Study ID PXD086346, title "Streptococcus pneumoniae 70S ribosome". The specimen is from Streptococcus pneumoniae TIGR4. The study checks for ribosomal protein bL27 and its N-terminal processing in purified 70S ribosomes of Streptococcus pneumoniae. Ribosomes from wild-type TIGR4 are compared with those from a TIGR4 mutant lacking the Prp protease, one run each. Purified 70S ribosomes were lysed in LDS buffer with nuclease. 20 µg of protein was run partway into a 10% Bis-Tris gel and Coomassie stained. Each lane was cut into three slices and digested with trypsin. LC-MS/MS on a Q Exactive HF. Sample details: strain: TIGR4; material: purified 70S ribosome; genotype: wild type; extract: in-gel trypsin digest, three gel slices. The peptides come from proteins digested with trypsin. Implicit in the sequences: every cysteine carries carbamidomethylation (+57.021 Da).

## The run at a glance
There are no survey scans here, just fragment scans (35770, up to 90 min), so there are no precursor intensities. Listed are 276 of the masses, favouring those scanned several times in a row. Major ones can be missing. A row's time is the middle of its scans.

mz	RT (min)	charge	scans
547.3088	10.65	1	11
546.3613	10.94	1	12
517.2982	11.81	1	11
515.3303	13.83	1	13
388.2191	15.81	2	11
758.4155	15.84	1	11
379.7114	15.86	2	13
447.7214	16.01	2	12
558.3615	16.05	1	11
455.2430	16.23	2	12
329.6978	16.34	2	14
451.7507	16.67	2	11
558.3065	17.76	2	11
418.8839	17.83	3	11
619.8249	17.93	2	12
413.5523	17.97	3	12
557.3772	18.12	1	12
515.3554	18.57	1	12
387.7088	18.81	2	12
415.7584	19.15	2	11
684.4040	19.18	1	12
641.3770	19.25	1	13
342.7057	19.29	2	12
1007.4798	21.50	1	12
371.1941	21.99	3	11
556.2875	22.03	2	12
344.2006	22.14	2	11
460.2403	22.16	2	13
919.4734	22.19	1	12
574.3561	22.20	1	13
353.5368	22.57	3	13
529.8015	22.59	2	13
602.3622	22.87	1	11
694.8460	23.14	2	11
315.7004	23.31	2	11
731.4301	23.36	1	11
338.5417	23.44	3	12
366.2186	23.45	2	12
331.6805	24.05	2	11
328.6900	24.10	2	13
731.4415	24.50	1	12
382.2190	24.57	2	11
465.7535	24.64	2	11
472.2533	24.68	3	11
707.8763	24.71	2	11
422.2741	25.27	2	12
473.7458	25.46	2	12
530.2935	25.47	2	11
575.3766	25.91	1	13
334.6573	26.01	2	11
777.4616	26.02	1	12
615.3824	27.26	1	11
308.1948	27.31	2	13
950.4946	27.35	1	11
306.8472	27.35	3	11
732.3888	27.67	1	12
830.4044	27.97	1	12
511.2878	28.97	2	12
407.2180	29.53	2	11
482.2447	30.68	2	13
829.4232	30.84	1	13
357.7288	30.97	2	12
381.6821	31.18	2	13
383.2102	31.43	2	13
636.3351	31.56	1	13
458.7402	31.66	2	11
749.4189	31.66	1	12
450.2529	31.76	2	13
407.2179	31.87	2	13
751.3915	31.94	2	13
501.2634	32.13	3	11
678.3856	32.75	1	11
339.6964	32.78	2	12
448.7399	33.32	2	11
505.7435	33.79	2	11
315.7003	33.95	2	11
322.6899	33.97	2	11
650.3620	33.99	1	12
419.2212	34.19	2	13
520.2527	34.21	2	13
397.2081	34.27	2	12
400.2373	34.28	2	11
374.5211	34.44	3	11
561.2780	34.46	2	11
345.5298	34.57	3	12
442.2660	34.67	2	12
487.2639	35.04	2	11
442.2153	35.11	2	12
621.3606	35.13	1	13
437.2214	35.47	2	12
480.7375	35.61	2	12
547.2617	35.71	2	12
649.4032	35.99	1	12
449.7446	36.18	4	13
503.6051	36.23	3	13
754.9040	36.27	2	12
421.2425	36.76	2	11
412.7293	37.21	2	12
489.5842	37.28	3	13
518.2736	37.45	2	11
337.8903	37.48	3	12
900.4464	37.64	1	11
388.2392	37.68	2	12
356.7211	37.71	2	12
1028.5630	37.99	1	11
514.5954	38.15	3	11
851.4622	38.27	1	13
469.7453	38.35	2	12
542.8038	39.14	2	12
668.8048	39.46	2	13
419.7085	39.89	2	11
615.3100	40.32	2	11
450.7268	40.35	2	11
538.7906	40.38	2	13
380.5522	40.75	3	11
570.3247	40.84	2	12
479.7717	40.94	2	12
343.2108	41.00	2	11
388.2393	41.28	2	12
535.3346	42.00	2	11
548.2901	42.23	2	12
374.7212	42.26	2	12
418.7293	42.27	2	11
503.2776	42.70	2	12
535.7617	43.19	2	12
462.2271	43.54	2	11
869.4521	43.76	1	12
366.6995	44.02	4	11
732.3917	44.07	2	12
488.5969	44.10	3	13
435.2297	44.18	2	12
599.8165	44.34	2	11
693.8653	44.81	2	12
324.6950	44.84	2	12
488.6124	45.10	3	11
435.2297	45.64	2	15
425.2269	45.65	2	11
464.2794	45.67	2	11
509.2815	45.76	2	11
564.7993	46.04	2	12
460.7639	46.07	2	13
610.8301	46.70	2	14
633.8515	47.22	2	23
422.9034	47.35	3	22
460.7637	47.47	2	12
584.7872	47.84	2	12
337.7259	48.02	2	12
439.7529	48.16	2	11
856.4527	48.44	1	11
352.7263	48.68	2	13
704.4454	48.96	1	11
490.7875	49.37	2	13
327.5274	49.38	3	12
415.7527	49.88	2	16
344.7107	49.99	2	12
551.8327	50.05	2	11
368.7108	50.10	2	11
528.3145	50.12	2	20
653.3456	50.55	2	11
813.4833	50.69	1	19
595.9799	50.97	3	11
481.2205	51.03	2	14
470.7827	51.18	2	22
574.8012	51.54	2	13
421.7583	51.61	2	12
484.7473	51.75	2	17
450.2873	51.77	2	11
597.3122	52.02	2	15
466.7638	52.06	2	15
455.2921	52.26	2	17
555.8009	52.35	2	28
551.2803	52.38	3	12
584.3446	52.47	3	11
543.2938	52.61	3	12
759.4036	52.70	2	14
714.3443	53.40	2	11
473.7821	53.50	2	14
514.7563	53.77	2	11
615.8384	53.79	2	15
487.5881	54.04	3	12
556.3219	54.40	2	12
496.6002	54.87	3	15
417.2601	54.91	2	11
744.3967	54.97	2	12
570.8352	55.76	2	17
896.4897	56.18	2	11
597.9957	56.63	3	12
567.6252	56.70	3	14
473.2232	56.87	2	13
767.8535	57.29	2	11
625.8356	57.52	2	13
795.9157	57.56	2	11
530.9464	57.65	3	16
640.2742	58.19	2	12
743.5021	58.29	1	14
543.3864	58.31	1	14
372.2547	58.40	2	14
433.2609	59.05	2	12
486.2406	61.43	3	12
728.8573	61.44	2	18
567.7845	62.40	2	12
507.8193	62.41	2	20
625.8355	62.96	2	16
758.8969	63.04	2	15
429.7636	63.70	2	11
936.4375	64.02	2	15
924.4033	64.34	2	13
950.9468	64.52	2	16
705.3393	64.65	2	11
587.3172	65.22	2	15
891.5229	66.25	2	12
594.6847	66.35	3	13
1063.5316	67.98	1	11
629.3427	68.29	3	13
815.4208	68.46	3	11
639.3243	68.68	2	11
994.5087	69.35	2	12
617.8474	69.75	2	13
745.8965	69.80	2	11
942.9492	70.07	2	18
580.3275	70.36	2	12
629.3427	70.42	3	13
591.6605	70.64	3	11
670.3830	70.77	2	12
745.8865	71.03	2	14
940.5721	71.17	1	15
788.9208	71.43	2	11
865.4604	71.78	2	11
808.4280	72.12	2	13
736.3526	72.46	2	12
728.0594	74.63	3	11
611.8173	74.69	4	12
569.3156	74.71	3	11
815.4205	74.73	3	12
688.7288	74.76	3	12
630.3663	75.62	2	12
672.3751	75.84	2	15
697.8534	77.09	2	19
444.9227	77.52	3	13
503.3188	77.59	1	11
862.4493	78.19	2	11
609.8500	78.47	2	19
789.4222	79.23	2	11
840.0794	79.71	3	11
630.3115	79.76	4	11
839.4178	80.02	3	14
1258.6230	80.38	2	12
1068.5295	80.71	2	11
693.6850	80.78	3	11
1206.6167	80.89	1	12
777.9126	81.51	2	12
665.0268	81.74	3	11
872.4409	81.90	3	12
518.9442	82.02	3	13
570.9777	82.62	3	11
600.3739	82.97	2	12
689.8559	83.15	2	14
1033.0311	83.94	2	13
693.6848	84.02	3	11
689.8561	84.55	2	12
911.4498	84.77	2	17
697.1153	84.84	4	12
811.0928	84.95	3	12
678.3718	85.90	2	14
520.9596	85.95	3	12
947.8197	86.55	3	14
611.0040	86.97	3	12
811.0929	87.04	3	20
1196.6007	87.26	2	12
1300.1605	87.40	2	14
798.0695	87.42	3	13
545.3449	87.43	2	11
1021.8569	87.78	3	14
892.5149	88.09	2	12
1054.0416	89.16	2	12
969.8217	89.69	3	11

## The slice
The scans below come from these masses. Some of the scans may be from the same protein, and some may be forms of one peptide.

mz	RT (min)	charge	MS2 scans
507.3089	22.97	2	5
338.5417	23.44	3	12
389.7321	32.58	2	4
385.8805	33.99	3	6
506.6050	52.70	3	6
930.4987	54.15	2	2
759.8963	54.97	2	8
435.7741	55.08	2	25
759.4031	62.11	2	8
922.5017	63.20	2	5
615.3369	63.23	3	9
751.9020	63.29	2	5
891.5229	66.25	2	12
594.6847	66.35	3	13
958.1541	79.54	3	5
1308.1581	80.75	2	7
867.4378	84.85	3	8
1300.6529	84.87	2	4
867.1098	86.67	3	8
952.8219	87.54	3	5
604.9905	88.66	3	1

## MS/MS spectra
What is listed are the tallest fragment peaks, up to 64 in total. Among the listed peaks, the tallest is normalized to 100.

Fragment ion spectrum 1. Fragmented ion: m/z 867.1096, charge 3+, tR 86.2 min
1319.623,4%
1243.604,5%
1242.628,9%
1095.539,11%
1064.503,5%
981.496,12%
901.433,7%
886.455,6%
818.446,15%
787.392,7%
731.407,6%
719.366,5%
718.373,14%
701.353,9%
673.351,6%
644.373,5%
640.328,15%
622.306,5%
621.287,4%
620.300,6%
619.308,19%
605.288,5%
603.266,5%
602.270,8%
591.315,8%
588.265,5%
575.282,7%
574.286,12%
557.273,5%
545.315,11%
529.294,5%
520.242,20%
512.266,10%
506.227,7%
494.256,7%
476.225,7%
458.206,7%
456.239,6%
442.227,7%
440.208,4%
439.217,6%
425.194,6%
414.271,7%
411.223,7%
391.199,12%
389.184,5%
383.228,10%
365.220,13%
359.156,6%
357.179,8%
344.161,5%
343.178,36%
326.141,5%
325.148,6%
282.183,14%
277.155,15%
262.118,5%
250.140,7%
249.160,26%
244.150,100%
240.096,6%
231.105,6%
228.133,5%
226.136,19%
Matches:
- YLNEVVPALTEQFNYSSVMAVPK	99%
From: Large ribosomal subunit protein uL5 (rplE, Q97SV1)
Peaks accounted for:
a2: 249.160
b2: 277.155
internal-PAL: 282.183
internal-LNE: 357.179
internal-TEQ: 359.156
internal-PALT: 383.228
internal-SVMA: 389.184
b3: 391.199
y4: 414.271
internal-NEVV: 442.227
internal-TEQF: 506.227
b4: 520.242
y5: 545.315
a5: 591.315
b5-NH3: 602.270
b5: 619.308
internal-PALTEQ: 640.328
y6: 644.373
b6-NH3: 701.353
b6: 718.373
y7: 731.407
y8: 818.446
b8: 886.455
y9: 981.496
y10: 1095.539
y11: 1242.628

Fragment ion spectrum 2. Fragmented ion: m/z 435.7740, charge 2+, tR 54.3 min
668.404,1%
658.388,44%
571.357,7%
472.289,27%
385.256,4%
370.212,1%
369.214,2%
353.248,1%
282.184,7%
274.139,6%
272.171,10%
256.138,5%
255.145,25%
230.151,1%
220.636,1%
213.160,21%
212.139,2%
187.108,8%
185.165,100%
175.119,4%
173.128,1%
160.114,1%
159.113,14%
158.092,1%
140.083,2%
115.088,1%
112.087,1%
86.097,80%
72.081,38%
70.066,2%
Matches:
- LVSVSLPR	99%
From: Large ribosomal subunit protein uL5 (rplE, Q97SV1)
Peaks accounted for:
imm P: 70.066
imm V: 72.081
imm L/I: 86.097
imm R-NH3: 112.087
y1-NH3: 158.092
internal-VS-CO: 159.113
internal-VS-CO+i: 160.114
y1: 175.119
a2: 185.165
internal-VS: 187.108
b2: 213.160
y2-NH3: 255.145
y2: 272.171
internal-SVS: 274.139
b3-H2O: 282.184
y3: 385.256
y4: 472.289
y5: 571.357
y6: 658.388

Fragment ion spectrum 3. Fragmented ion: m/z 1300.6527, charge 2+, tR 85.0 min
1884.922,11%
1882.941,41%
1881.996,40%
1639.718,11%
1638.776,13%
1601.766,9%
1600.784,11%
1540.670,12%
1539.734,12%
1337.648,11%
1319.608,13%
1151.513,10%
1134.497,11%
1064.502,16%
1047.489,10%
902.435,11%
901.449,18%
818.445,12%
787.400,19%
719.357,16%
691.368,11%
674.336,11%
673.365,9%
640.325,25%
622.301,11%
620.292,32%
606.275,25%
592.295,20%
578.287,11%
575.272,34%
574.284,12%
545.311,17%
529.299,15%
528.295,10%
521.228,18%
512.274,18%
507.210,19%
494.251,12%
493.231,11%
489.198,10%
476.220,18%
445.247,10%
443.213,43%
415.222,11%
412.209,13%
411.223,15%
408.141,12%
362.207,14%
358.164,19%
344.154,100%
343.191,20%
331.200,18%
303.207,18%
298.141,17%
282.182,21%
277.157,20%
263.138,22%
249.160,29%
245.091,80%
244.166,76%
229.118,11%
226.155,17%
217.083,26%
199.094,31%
Compared with scan 1, the neutral mass is about 0.98 Da heavier. The peaks in common include that scan's b2, y5 and y8. Moved by the same mass: that scan's b4 to 521.228, b5 to 620.292, b6 to 719.357.
Matches:
- YLN[+0.9840]EVVPALTEQFNYSSVMAVPK	85%
From: Large ribosomal subunit protein uL5 (rplE, Q97SV1)
Peaks accounted for:
y2-H2O: 226.155
y2: 244.166
a2: 249.160
b2: 277.157
a4: 493.231
b4: 521.228
y5-NH3: 528.295
y5: 545.311
a5: 592.295
b5: 620.292
a6: 691.368
b6: 719.357
y8: 818.445
y14: 1600.784
b14-H2O: 1601.766

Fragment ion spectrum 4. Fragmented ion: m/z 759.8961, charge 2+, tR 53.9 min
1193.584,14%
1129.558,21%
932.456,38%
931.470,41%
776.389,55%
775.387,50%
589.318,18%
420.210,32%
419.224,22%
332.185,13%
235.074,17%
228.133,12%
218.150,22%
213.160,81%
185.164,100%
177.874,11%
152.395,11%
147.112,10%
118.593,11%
Matches:
- IVLNM[+15.9949]GVGEAVSN[+0.9840]AK	70%
- IVLN[+0.9840]M[+15.9949]GVGEAVSNAK	15%
The site of the modification is ambiguous.
From: Large ribosomal subunit protein uL5 (rplE, Q97SV1)
Peaks accounted for, assuming the first:
y1: 147.112
a2: 185.164
b2: 213.160
y2: 218.150
internal-LN: 228.133
y4: 420.210
y8: 776.389
y10: 932.456
y12-CH4SO: 1129.558

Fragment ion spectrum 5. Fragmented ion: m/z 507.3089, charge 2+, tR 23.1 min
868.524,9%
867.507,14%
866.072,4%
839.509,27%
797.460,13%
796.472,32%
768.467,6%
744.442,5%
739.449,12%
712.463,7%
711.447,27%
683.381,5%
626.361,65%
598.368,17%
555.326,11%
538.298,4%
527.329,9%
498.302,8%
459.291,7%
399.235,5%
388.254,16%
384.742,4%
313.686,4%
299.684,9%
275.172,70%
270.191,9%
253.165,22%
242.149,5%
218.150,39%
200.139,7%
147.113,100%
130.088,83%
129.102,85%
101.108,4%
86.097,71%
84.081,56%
Matches:
- LREGVAIGAK	99%
From: Large ribosomal subunit protein uL5 (rplE, Q97SV1)
Peaks accounted for:
imm K-NH3: 84.081
imm L/I: 86.097
imm K: 101.108
y1-H2O: 129.102
y1-NH3: 130.088
y1: 147.113
y2-H2O: 200.139
y2: 218.150
internal-AIG: 242.149
b2-NH3: 253.165
b2: 270.191
y3: 275.172
y7-NH3^2: 299.684
b6^2: 313.686
y4: 388.254
b3: 399.235
y5: 459.291
parent-H2O^2: 498.302
a5: 527.329
b5-NH3: 538.298
b5: 555.326
a6: 598.368
b6: 626.361
b7: 739.449
b8: 796.472
a9: 839.509
b9: 867.507

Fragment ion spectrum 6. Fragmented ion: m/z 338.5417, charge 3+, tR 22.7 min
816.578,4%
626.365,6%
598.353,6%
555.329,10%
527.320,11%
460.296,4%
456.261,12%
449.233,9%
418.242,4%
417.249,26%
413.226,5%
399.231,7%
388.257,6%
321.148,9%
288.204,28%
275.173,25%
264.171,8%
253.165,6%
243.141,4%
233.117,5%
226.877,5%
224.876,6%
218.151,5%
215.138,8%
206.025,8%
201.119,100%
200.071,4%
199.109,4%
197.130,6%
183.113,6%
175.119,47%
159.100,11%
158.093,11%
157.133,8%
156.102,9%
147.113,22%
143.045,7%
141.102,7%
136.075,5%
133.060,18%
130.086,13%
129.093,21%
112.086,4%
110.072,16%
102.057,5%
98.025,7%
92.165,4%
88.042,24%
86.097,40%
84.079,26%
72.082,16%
Same neutral mass as scan 5, in a different charge state and at about the same time. Shared peaks include scan 5's b3, b5, b6, y1, y2, y3 and y4.
Matches:
- LREGVAIGAK	99%
From: Large ribosomal subunit protein uL5 (rplE, Q97SV1)
Peaks accounted for:
imm V: 72.082
imm L/I: 86.097
imm E: 102.057
imm R-NH3: 112.086
y1-NH3: 130.086
y1: 147.113
y2: 218.151
b2-NH3: 253.165
y3: 275.173
y4: 388.257
b3: 399.231
b4: 456.261
b5: 555.329
y7-NH3: 598.353
b6: 626.365

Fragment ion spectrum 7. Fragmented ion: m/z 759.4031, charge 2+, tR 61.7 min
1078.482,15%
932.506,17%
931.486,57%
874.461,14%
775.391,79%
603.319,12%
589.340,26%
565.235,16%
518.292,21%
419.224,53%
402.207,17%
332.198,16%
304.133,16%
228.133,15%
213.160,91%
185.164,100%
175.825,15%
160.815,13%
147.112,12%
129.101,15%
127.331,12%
Matches:
- IVLNM[+15.9949]GVGEAVSNAK	99%
From: Large ribosomal subunit protein uL5 (rplE, Q97SV1)
Peaks accounted for:
y1-H2O: 129.101
y1: 147.112
a2: 185.164
b2: 213.160
internal-LN: 228.133
internal-M[+15.9949]GV: 304.133
y3: 332.198
y4: 419.224
y5: 518.292
y8: 775.391
y9: 874.461
y10: 931.486

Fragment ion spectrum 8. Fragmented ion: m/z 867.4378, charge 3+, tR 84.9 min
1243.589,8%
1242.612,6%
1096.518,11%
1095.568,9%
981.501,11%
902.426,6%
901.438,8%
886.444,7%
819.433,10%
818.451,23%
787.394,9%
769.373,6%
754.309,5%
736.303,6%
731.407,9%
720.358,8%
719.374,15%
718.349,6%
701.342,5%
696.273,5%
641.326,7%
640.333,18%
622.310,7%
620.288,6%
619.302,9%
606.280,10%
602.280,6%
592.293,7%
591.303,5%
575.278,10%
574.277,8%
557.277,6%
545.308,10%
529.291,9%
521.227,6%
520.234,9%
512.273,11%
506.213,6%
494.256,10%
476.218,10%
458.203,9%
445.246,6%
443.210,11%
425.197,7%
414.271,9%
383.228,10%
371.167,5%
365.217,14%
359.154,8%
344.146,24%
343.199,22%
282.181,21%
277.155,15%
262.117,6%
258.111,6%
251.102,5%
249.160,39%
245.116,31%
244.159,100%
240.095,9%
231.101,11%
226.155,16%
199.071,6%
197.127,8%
Same neutral mass as scan 3, at another charge and at about the same time. A modification may sit on another residue here, which would move the fragments between the two sites. The peaks in common include scan 3's b2, y5 and y8.
Matches:
- YLNEVVPALTEQFN[+0.9840]YSSVMAVPK	65%
- YLN[+0.9840]EVVPALTEQFNYSSVMAVPK	20%
The site of the modification is ambiguous.
From: Large ribosomal subunit protein uL5 (rplE, Q97SV1)
Peaks accounted for, assuming the first:
y2-H2O: 226.155
a2: 249.160
b2: 277.155
internal-PAL: 282.181
internal-TEQ: 359.154
internal-PALT: 383.228
y4: 414.271
b4: 520.234
y5: 545.308
b5-NH3: 602.280
b5: 619.302
y11^2: 622.310
b6-NH3: 701.342
y7: 731.407
y8: 818.451
b8: 886.444
y9: 981.501
y10: 1096.518
y11: 1243.589

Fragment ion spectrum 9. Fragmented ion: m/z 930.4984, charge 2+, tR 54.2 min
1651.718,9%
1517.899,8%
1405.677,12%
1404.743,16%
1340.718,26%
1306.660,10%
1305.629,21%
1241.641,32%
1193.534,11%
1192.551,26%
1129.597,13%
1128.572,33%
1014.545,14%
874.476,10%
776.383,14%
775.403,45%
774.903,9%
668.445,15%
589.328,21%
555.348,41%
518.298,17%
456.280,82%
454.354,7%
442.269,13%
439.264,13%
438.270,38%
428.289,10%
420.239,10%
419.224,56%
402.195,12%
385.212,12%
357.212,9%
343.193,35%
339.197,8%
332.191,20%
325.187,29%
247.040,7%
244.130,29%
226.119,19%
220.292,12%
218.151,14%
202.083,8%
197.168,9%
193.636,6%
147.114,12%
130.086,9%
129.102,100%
Against scan 7, the neutral mass is about 342.19 Da heavier. Recurring here: that scan's y1, y3, y4, y5, y8 and y9. Moved by the same mass: that scan's b2 to 555.348 (b5 here).
Matches:
- VDKIVLNM[+15.9949]GVGEAVSNAK	99%
From: Large ribosomal subunit protein uL5 (rplE, Q97SV1)
Peaks accounted for:
y1-H2O: 129.102
y1-NH3: 130.086
y1: 147.114
internal-SN: 202.083
y2: 218.151
internal-DK: 244.130
b3-H2O: 325.187
y3: 332.191
b3: 343.193
internal-DKI: 357.212
y4-NH3: 402.195
y4: 419.224
a4: 428.289
b4-H2O: 438.270
b4: 456.280
y5: 518.298
b5: 555.348
y6: 589.328
b6: 668.445
y8: 775.403
y9: 874.476
y12: 1192.551
y13-CH4SO: 1241.641
y13: 1305.629
y14-CH4SO: 1340.718
y14: 1404.743

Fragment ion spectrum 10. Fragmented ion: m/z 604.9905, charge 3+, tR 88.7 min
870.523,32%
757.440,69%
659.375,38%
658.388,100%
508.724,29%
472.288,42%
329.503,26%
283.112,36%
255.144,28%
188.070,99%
Matches:
- M[+15.9949]YEFLDKLVSVSLPR	60%
From: Large ribosomal subunit protein uL5 (rplE, Q97SV1), if the peptide is right
Peaks accounted for:
y2-NH3: 255.144
a2: 283.112
y4: 472.288
y6: 658.388

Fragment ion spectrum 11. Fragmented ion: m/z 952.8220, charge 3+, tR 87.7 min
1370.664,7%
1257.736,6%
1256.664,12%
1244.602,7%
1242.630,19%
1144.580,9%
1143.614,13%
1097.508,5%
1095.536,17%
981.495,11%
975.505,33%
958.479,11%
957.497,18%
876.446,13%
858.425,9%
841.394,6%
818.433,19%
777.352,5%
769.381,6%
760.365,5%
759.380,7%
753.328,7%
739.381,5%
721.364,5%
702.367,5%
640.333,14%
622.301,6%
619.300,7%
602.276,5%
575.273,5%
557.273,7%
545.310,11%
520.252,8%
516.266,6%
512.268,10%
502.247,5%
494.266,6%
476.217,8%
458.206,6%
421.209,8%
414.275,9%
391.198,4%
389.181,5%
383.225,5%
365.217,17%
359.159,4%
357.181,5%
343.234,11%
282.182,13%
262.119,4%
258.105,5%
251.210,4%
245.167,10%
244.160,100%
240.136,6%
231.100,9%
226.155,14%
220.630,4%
Against scan 1, the neutral mass is about 257.14 Da heavier. Shared peaks include scan 1's y4, y5, y8, y9, y10 and y11. Shifted by that mass: scan 1's b5 to 876.446 (b7 here), b6 to 975.505 (b8 here), b8 to 1143.614 (b10 here).
Matches:
- EKYLNEVVPALTEQFNYSSVMAVPK	99%
From: Large ribosomal subunit protein uL5 (rplE, Q97SV1)
Peaks accounted for:
y2-H2O: 226.155
b2-H2O: 240.136
internal-PAL: 282.182
y3: 343.234
internal-PALT: 383.225
internal-SVMA: 389.181
internal-YLN: 391.198
y4: 414.275
b3: 421.209
internal-PALTE: 512.268
y5: 545.310
b6-H2O: 759.380
b6-NH3: 760.365
y8: 818.433
b7-H2O: 858.425
b7: 876.446
b8-H2O: 957.497
b8-NH3: 958.479
b8: 975.505
y9: 981.495
y10: 1095.536
b10: 1143.614
y11: 1242.630
b11: 1256.664
y12: 1370.664

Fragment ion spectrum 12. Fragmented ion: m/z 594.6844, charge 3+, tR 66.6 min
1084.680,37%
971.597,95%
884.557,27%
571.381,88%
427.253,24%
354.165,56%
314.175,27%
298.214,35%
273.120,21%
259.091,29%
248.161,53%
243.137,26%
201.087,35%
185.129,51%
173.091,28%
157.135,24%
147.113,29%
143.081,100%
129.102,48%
Matches:
- AAEELALISGQKPLITK	90%
From: Large ribosomal subunit protein uL5 (rplE, Q97SV1)
Peaks accounted for:
y1-H2O: 129.102
b2: 143.081
y1: 147.113
internal-LA-CO: 157.135
internal-AE-CO: 173.091
internal-LA: 185.129
internal-AE: 201.087
internal-EL: 243.137
y2: 248.161
internal-EE: 259.091
internal-SGQ: 273.120
internal-LAL: 298.214
internal-ELAL: 427.253
y5: 571.381
y8: 884.557
y9: 971.597
y10: 1084.680

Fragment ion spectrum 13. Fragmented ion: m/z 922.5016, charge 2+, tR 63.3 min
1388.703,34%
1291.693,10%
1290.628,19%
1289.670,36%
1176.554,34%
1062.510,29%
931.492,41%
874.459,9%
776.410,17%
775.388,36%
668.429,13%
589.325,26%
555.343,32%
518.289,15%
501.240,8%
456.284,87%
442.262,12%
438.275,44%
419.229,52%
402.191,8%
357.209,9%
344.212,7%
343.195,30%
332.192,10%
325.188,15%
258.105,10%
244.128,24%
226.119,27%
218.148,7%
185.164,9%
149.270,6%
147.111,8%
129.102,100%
Against scan 9, the neutral mass is about 15.99 Da lighter. The peaks in common include that scan's y1, y2, y3, y4, y5, y6, y8 and y9. Moved by the same mass: scan 9's y12 to 1176.554.
Matches:
- VDKIVLNMGVGEAVSNAK	99%
From: Large ribosomal subunit protein uL5 (rplE, Q97SV1)
Peaks accounted for:
y1-H2O: 129.102
y1: 147.111
y2: 218.148
internal-DK: 244.128
internal-GEA: 258.105
b3-H2O: 325.188
y3: 332.192
b3: 343.195
internal-DKI: 357.209
y4-NH3: 402.191
y4: 419.229
b4-H2O: 438.275
b4: 456.284
y5: 518.289
b5: 555.343
y6: 589.325
b6: 668.429
y8: 775.388
y9: 874.459
y10: 931.492
y11: 1062.510
y12: 1176.554
y13: 1289.670
y14: 1388.703

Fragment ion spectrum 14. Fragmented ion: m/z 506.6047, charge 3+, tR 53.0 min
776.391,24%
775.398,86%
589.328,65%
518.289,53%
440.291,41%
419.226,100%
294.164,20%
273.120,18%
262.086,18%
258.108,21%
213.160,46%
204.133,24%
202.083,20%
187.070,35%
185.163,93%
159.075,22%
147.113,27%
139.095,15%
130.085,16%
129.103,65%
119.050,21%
The same neutral mass as scan 7, in a different charge state, but 9 min earlier. The peaks in common include scan 7's b2, y1, y4, y5 and y8.
Matches:
- IVLNM[+15.9949]GVGEAVSNAK	99%
From: Large ribosomal subunit protein uL5 (rplE, Q97SV1)
Peaks accounted for:
y1-H2O: 129.103
y1-NH3: 130.085
y1: 147.113
internal-GE-CO: 159.075
a2: 185.163
internal-GE: 187.070
internal-SN: 202.083
b2: 213.160
internal-GEA: 258.108
internal-NM[+15.9949]: 262.086
internal-SNA: 273.120
y4: 419.226
b4: 440.291
y5: 518.289
y6: 589.328
y8: 775.398

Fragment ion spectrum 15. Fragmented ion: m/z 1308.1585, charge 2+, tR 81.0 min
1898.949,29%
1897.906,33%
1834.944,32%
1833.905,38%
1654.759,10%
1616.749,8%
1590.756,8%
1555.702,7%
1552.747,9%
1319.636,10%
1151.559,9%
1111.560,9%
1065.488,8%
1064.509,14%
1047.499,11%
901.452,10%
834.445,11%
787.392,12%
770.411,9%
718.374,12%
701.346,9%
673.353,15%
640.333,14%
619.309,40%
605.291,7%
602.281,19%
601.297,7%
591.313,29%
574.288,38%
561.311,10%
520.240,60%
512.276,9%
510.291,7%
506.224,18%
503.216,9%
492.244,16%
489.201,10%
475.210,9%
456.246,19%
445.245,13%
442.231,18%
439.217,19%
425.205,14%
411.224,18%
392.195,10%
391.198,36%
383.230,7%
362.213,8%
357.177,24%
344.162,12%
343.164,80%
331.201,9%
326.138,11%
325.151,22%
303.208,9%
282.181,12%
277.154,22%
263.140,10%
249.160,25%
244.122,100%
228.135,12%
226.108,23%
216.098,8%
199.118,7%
Compared with scan 1, this peptide measures about 16.00 Da heavier. Shared peaks include scan 1's b2, b3, b4, b5 and b6. Shifted by that mass: that scan's y5 to 561.311, y8 to 834.445, y10 to 1111.560.
Matches:
- YLNEVVPALTEQFNYSSVM[+15.9949]AVPK	90%
From: Large ribosomal subunit protein uL5 (rplE, Q97SV1)
Peaks accounted for:
a2: 249.160
b2: 277.154
internal-PAL: 282.181
internal-NEV-H2O: 325.151
internal-NEV: 343.164
internal-LNE: 357.177
internal-PALT: 383.230
b3: 391.198
internal-NEVV: 442.231
internal-LNEV: 456.246
a4: 492.244
b4-NH3: 503.216
internal-TEQF: 506.224
internal-PALTE: 512.276
b4: 520.240
y5: 561.311
a5: 591.313
b5-H2O: 601.297
b5-NH3: 602.281
b5: 619.309
internal-PALTEQ: 640.333
b6-NH3: 701.346
b6: 718.374
y8: 834.445
y10: 1111.560
y14: 1616.749
y17: 1897.906

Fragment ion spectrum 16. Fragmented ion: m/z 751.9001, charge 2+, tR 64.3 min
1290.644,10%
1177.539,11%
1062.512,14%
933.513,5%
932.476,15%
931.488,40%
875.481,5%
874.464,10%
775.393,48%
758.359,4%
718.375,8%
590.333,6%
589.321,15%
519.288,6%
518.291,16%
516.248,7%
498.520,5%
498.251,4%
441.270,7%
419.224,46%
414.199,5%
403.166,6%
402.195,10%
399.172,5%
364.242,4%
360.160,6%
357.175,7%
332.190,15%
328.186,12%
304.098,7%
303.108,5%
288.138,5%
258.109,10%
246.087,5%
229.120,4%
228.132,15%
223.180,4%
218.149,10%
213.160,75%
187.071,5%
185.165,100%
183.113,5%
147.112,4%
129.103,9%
Compared with scan 7, this peptide measures about 15.01 Da lighter. Recurring here: scan 7's b2, y1, y3, y4, y5, y8, y9 and y10.
Matches:
- IVLN[+0.9840]MGVGEAVSNAK	99%
From: Large ribosomal subunit protein uL5 (rplE, Q97SV1)
Peaks accounted for:
y1-H2O: 129.103
y1: 147.112
a2: 185.165
internal-GE: 187.071
b2: 213.160
y2: 218.149
internal-GEA: 258.109
internal-MGV: 288.138
internal-N[+0.9840]MG: 304.098
internal-VLN[+0.9840]: 328.186
y3: 332.190
internal-VGEA: 357.175
internal-LN[+0.9840]M: 360.160
y4-NH3: 402.195
internal-N[+0.9840]MGV: 403.166
y4: 419.224
b4: 441.270
y5: 518.291
y6: 589.321
y7: 718.375
y8-NH3: 758.359
y8: 775.393
y9: 874.464
y10: 931.488
y11: 1062.512
y12: 1177.539
y13: 1290.644

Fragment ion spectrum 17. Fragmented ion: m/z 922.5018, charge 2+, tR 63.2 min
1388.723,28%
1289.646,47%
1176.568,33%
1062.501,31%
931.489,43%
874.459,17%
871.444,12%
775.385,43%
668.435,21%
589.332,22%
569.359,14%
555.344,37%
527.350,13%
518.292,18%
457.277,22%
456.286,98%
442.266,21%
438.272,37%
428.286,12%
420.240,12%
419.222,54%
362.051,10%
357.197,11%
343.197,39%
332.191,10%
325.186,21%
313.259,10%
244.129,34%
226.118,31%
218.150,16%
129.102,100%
The same precursor as scan 13 and at about the same time. Shared peaks include scan 13's y5, y6, y8, y9, y10, y12, y13 and y14.
Matches:
- VDKIVLNMGVGEAVSNAK	99%
From: Large ribosomal subunit protein uL5 (rplE, Q97SV1)
Peaks accounted for:
y1-H2O: 129.102
y2: 218.150
internal-DK: 244.129
b3-H2O: 325.186
y3: 332.191
b3: 343.197
y4: 419.222
a4: 428.286
b4-H2O: 438.272
b4: 456.286
y5: 518.292
a5: 527.350
b5: 555.344
y6: 589.332
b6: 668.435
y8: 775.385
y9: 874.459
y10: 931.489
y12: 1176.568
y13: 1289.646
y14: 1388.723

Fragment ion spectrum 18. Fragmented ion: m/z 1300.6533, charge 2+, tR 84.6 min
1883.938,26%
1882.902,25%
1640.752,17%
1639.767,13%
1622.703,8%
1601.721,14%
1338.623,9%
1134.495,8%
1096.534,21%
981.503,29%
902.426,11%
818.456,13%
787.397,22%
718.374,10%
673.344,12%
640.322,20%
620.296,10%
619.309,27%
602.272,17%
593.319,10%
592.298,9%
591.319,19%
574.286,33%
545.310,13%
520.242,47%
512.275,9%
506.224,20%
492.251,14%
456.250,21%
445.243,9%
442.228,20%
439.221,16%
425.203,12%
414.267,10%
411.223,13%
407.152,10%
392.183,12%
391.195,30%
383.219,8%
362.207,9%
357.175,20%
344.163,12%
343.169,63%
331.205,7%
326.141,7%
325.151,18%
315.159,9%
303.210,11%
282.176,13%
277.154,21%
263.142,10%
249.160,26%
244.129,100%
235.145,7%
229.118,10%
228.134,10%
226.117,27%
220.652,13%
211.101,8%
The same precursor as scan 3 and at about the same time. A modification may sit on another residue here, which would move the fragments between the two sites. Recurring here: that scan's b2, y5 and y8.
Matches:
- YLNEVVPALTEQFN[+0.9840]YSSVMAVPK	98%
From: Large ribosomal subunit protein uL5 (rplE, Q97SV1)
Peaks accounted for:
a2: 249.160
b2: 277.154
internal-LNE: 357.175
b3: 391.195
y4: 414.267
internal-NEVV: 442.228
internal-TEQF: 506.224
b4: 520.242
y5: 545.310
b5-NH3: 602.272
b5: 619.309
b6: 718.374
y8: 818.456
y9: 981.503
y10: 1096.534
y14: 1601.721
y17: 1882.902

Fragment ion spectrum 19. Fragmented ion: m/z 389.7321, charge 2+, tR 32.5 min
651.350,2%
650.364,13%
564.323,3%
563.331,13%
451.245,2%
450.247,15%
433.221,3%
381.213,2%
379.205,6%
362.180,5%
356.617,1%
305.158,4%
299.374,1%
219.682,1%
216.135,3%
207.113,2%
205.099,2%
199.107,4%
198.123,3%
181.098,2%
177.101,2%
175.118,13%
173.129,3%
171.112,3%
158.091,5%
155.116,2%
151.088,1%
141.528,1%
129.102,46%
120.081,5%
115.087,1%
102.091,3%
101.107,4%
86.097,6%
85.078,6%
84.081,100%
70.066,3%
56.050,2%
Matches:
- KSIAGFR	99%
From: Large ribosomal subunit protein uL5 (rplE, Q97SV1)
Peaks accounted for:
imm K-NH3: 84.081
imm L/I: 86.097
a1: 101.107
imm F: 120.081
y1-NH3: 158.091
y1: 175.118
b2-H2O: 198.123
b2-NH3: 199.107
b2: 216.135
y2-NH3: 305.158
y3-NH3: 362.180
y3: 379.205
parent-NH3^2: 381.213
y4-NH3: 433.221
y4: 450.247
y5: 563.331
y6: 650.364

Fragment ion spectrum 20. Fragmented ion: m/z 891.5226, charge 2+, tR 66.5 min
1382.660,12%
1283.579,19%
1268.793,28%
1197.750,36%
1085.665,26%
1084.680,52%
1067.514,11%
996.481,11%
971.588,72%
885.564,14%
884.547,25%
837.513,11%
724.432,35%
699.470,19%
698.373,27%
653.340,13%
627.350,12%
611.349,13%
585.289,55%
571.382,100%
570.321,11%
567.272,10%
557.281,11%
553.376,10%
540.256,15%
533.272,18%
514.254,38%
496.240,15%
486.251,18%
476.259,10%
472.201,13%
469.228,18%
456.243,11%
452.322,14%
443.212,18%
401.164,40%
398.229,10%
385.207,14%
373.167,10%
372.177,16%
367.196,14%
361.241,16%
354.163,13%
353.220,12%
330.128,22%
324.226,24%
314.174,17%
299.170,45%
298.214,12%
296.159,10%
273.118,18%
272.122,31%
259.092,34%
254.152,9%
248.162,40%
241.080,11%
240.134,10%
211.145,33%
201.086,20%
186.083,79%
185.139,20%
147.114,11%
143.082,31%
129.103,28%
Same neutral mass as scan 12, in a different charge state and at about the same time. Recurring here: scan 12's b2, y1, y2, y5, y8, y9 and y10.
Matches:
- AAEELALISGQKPLITK	99%
From: Large ribosomal subunit protein uL5 (rplE, Q97SV1)
Peaks accounted for:
y1-H2O: 129.103
b2: 143.082
y1: 147.114
internal-AE: 201.086
internal-PL: 211.145
internal-EE-H2O: 241.080
y2: 248.162
internal-EE: 259.092
b3: 272.122
internal-SGQ: 273.118
internal-ELA-H2O: 296.159
internal-LAL: 298.214
internal-ELA: 314.174
internal-PLI: 324.226
internal-AEE: 330.128
y3: 361.241
internal-EEL: 372.177
b4: 401.164
internal-AEEL: 443.212
internal-KPLI: 452.322
b5-H2O: 496.240
b5: 514.254
y5-H2O: 553.376
b6-H2O: 567.272
y5: 571.382
b6: 585.289
b7: 698.373
y6: 699.470
y8: 884.547
y9: 971.588
y10: 1084.680
y11: 1197.750
y12: 1268.793

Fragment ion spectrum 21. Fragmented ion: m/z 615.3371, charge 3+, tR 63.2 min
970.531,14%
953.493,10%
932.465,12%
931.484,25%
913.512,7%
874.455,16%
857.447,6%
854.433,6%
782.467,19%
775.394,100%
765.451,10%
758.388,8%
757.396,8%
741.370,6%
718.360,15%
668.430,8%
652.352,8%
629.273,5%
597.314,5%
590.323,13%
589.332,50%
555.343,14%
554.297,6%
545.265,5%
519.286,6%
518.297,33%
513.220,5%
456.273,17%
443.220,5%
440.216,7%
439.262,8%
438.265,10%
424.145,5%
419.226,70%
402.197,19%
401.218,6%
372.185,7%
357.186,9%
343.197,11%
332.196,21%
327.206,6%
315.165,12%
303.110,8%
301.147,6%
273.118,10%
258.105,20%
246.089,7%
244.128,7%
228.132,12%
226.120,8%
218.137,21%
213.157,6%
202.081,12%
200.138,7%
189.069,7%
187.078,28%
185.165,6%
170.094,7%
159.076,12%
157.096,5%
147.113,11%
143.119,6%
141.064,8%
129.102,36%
The same neutral mass as scan 17, in a different charge state and at about the same time. Shared peaks include scan 17's b6, y3, y4, y5, y6, y8, y9 and y10.
Matches:
- VDKIVLNMGVGEAVSNAK	99%
From: Large ribosomal subunit protein uL5 (rplE, Q97SV1)
Peaks accounted for:
y1-H2O: 129.102
y1: 147.113
internal-GV: 157.096
internal-IV-CO: 185.165
internal-MG: 189.069
y2-H2O: 200.138
internal-SN: 202.081
internal-IV: 213.157
internal-LN: 228.132
internal-DK: 244.128
internal-NM: 246.089
internal-GEA: 258.105
internal-SNA: 273.118
internal-VSN: 301.147
internal-NMG: 303.110
y3-NH3: 315.165
y3: 332.196
b3: 343.197
internal-AVSN: 372.185
y4-H2O: 401.218
y4-NH3: 402.197
y4: 419.226
b4-H2O: 438.265
b4-NH3: 439.262
b4: 456.273
y5: 518.297
b5: 555.343
y6: 589.332
b6: 668.430
y7: 718.360
y8-H2O: 757.396
b7-NH3: 765.451
y8: 775.394
b7: 782.467
y9-NH3: 857.447
y9: 874.455
b8: 913.512
y10: 931.484
b9: 970.531

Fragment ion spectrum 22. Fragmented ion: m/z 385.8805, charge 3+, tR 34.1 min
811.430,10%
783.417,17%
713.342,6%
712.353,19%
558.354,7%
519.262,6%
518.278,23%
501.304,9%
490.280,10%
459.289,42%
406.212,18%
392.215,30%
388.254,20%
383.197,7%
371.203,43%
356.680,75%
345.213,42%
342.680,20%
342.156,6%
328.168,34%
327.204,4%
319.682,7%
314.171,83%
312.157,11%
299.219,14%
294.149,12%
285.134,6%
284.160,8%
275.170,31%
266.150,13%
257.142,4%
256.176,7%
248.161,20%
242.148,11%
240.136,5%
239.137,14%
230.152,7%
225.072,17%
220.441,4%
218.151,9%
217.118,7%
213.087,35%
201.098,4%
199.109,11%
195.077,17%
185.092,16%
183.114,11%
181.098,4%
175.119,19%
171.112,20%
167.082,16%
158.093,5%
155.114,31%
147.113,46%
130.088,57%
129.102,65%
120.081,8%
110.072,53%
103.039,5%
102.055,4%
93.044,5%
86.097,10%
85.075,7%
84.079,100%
Matches:
- VRDFHGVPTK	99%
From: Large ribosomal subunit protein uL5 (rplE, Q97SV1)
Peaks accounted for:
imm H: 110.072
b2-NH3^2: 120.081
y1-H2O: 129.102
y1-NH3: 130.088
y1: 147.113
y2-H2O: 230.152
y5-H2O^2: 242.148
y2: 248.161
b2: 256.176
y6^2: 319.682
y3-H2O: 327.204
b5^2: 328.168
internal-FHG: 342.156
y3: 345.213
b6^2: 356.680
b3: 371.203
b7^2: 406.212
a4: 490.280
y5: 501.304
b4: 518.278
b6: 712.353
b7: 811.430

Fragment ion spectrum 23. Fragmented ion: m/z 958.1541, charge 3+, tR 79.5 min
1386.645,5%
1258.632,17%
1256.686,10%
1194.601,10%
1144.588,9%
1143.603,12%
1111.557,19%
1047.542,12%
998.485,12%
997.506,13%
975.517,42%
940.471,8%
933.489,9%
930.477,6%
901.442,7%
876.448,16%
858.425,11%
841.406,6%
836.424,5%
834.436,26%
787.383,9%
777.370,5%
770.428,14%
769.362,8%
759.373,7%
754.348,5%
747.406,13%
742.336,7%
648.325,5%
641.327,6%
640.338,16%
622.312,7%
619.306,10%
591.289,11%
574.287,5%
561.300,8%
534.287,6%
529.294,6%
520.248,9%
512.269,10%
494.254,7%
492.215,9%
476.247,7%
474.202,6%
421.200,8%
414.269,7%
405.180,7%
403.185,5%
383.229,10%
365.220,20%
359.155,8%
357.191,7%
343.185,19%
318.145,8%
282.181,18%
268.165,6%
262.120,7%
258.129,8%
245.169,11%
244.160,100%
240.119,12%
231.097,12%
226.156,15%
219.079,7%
Relative to scan 11, the neutral mass is about 16.00 Da heavier. The peaks in common include that scan's b3, b7, b8, b10, b11 and y4. Moved by the same mass: that scan's y5 to 561.300, y8 to 834.436, y9 to 997.506, y10 to 1111.557, y11 to 1258.632.
Matches:
- EKYLNEVVPALTEQFNYSSVM[+15.9949]AVPK	99%
From: Large ribosomal subunit protein uL5 (rplE, Q97SV1)
Peaks accounted for:
y2-H2O: 226.156
internal-VPA: 268.165
internal-PAL: 282.181
internal-VM[+15.9949]A: 318.145
internal-TEQ: 359.155
internal-PALT: 383.229
internal-SVM[+15.9949]A: 405.180
y4: 414.269
b3: 421.200
internal-PALTE: 512.269
b4: 534.287
y5: 561.300
b5: 648.325
y7: 747.406
b6-H2O: 759.373
b6: 777.370
y8: 834.436
b7-H2O: 858.425
b7: 876.448
y17-H2O^2: 940.471
b8: 975.517
y9: 997.506
y10-CH4SO: 1047.542
y10: 1111.557
b10: 1143.603
b11: 1256.686
y11: 1258.632
y12: 1386.645

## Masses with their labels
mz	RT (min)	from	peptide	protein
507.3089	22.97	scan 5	LREGVAIGAK	rplE
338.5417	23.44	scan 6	LREGVAIGAK	rplE
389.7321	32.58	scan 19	KSIAGFR	rplE
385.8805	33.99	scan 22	VRDFHGVPTK	rplE
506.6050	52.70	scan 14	IVLNM[+15.9949]GVGEAVSNAK	rplE
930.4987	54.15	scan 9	VDKIVLNM[+15.9949]GVGEAVSNAK	rplE
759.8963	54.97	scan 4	IVLNM[+15.9949]GVGEAVSN[+0.9840]AK (site uncertain)	rplE
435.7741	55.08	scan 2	LVSVSLPR	rplE
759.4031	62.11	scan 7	IVLNM[+15.9949]GVGEAVSNAK	rplE
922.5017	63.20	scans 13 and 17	VDKIVLNMGVGEAVSNAK	rplE
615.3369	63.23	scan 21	VDKIVLNMGVGEAVSNAK	rplE
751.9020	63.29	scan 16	IVLN[+0.9840]MGVGEAVSNAK	rplE
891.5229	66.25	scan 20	AAEELALISGQKPLITK	rplE
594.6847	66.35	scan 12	AAEELALISGQKPLITK	rplE
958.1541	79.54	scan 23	EKYLNEVVPALTEQFNYSSVM[+15.9949]AVPK	rplE
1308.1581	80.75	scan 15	YLNEVVPALTEQFNYSSVM[+15.9949]AVPK	rplE
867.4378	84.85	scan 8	YLNEVVPALTEQFN[+0.9840]YSSVMAVPK (site uncertain)	rplE
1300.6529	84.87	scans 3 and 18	YLNEVVPALTEQFN[+0.9840]YSSVMAVPK	rplE
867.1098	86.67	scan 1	YLNEVVPALTEQFNYSSVMAVPK	rplE
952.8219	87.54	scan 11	EKYLNEVVPALTEQFNYSSVMAVPK	rplE
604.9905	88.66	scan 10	M[+15.9949]YEFLDKLVSVSLPR (uncertain)	rplE, if the peptide is right

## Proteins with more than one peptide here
- Scans 1, 2, 3, 4, 5, 6, 7, 8, 9, 11, 12, 13, 14, 15, 16, 17, 18, 19, 20, 21, 22 and 23: 9 peptides of Large ribosomal subunit protein uL5 (rplE, Q97SV1). These scans cover residues 7-49, 54-70, 73-89 and 104-121 of its 180 residues. Scan 10 may belong here too.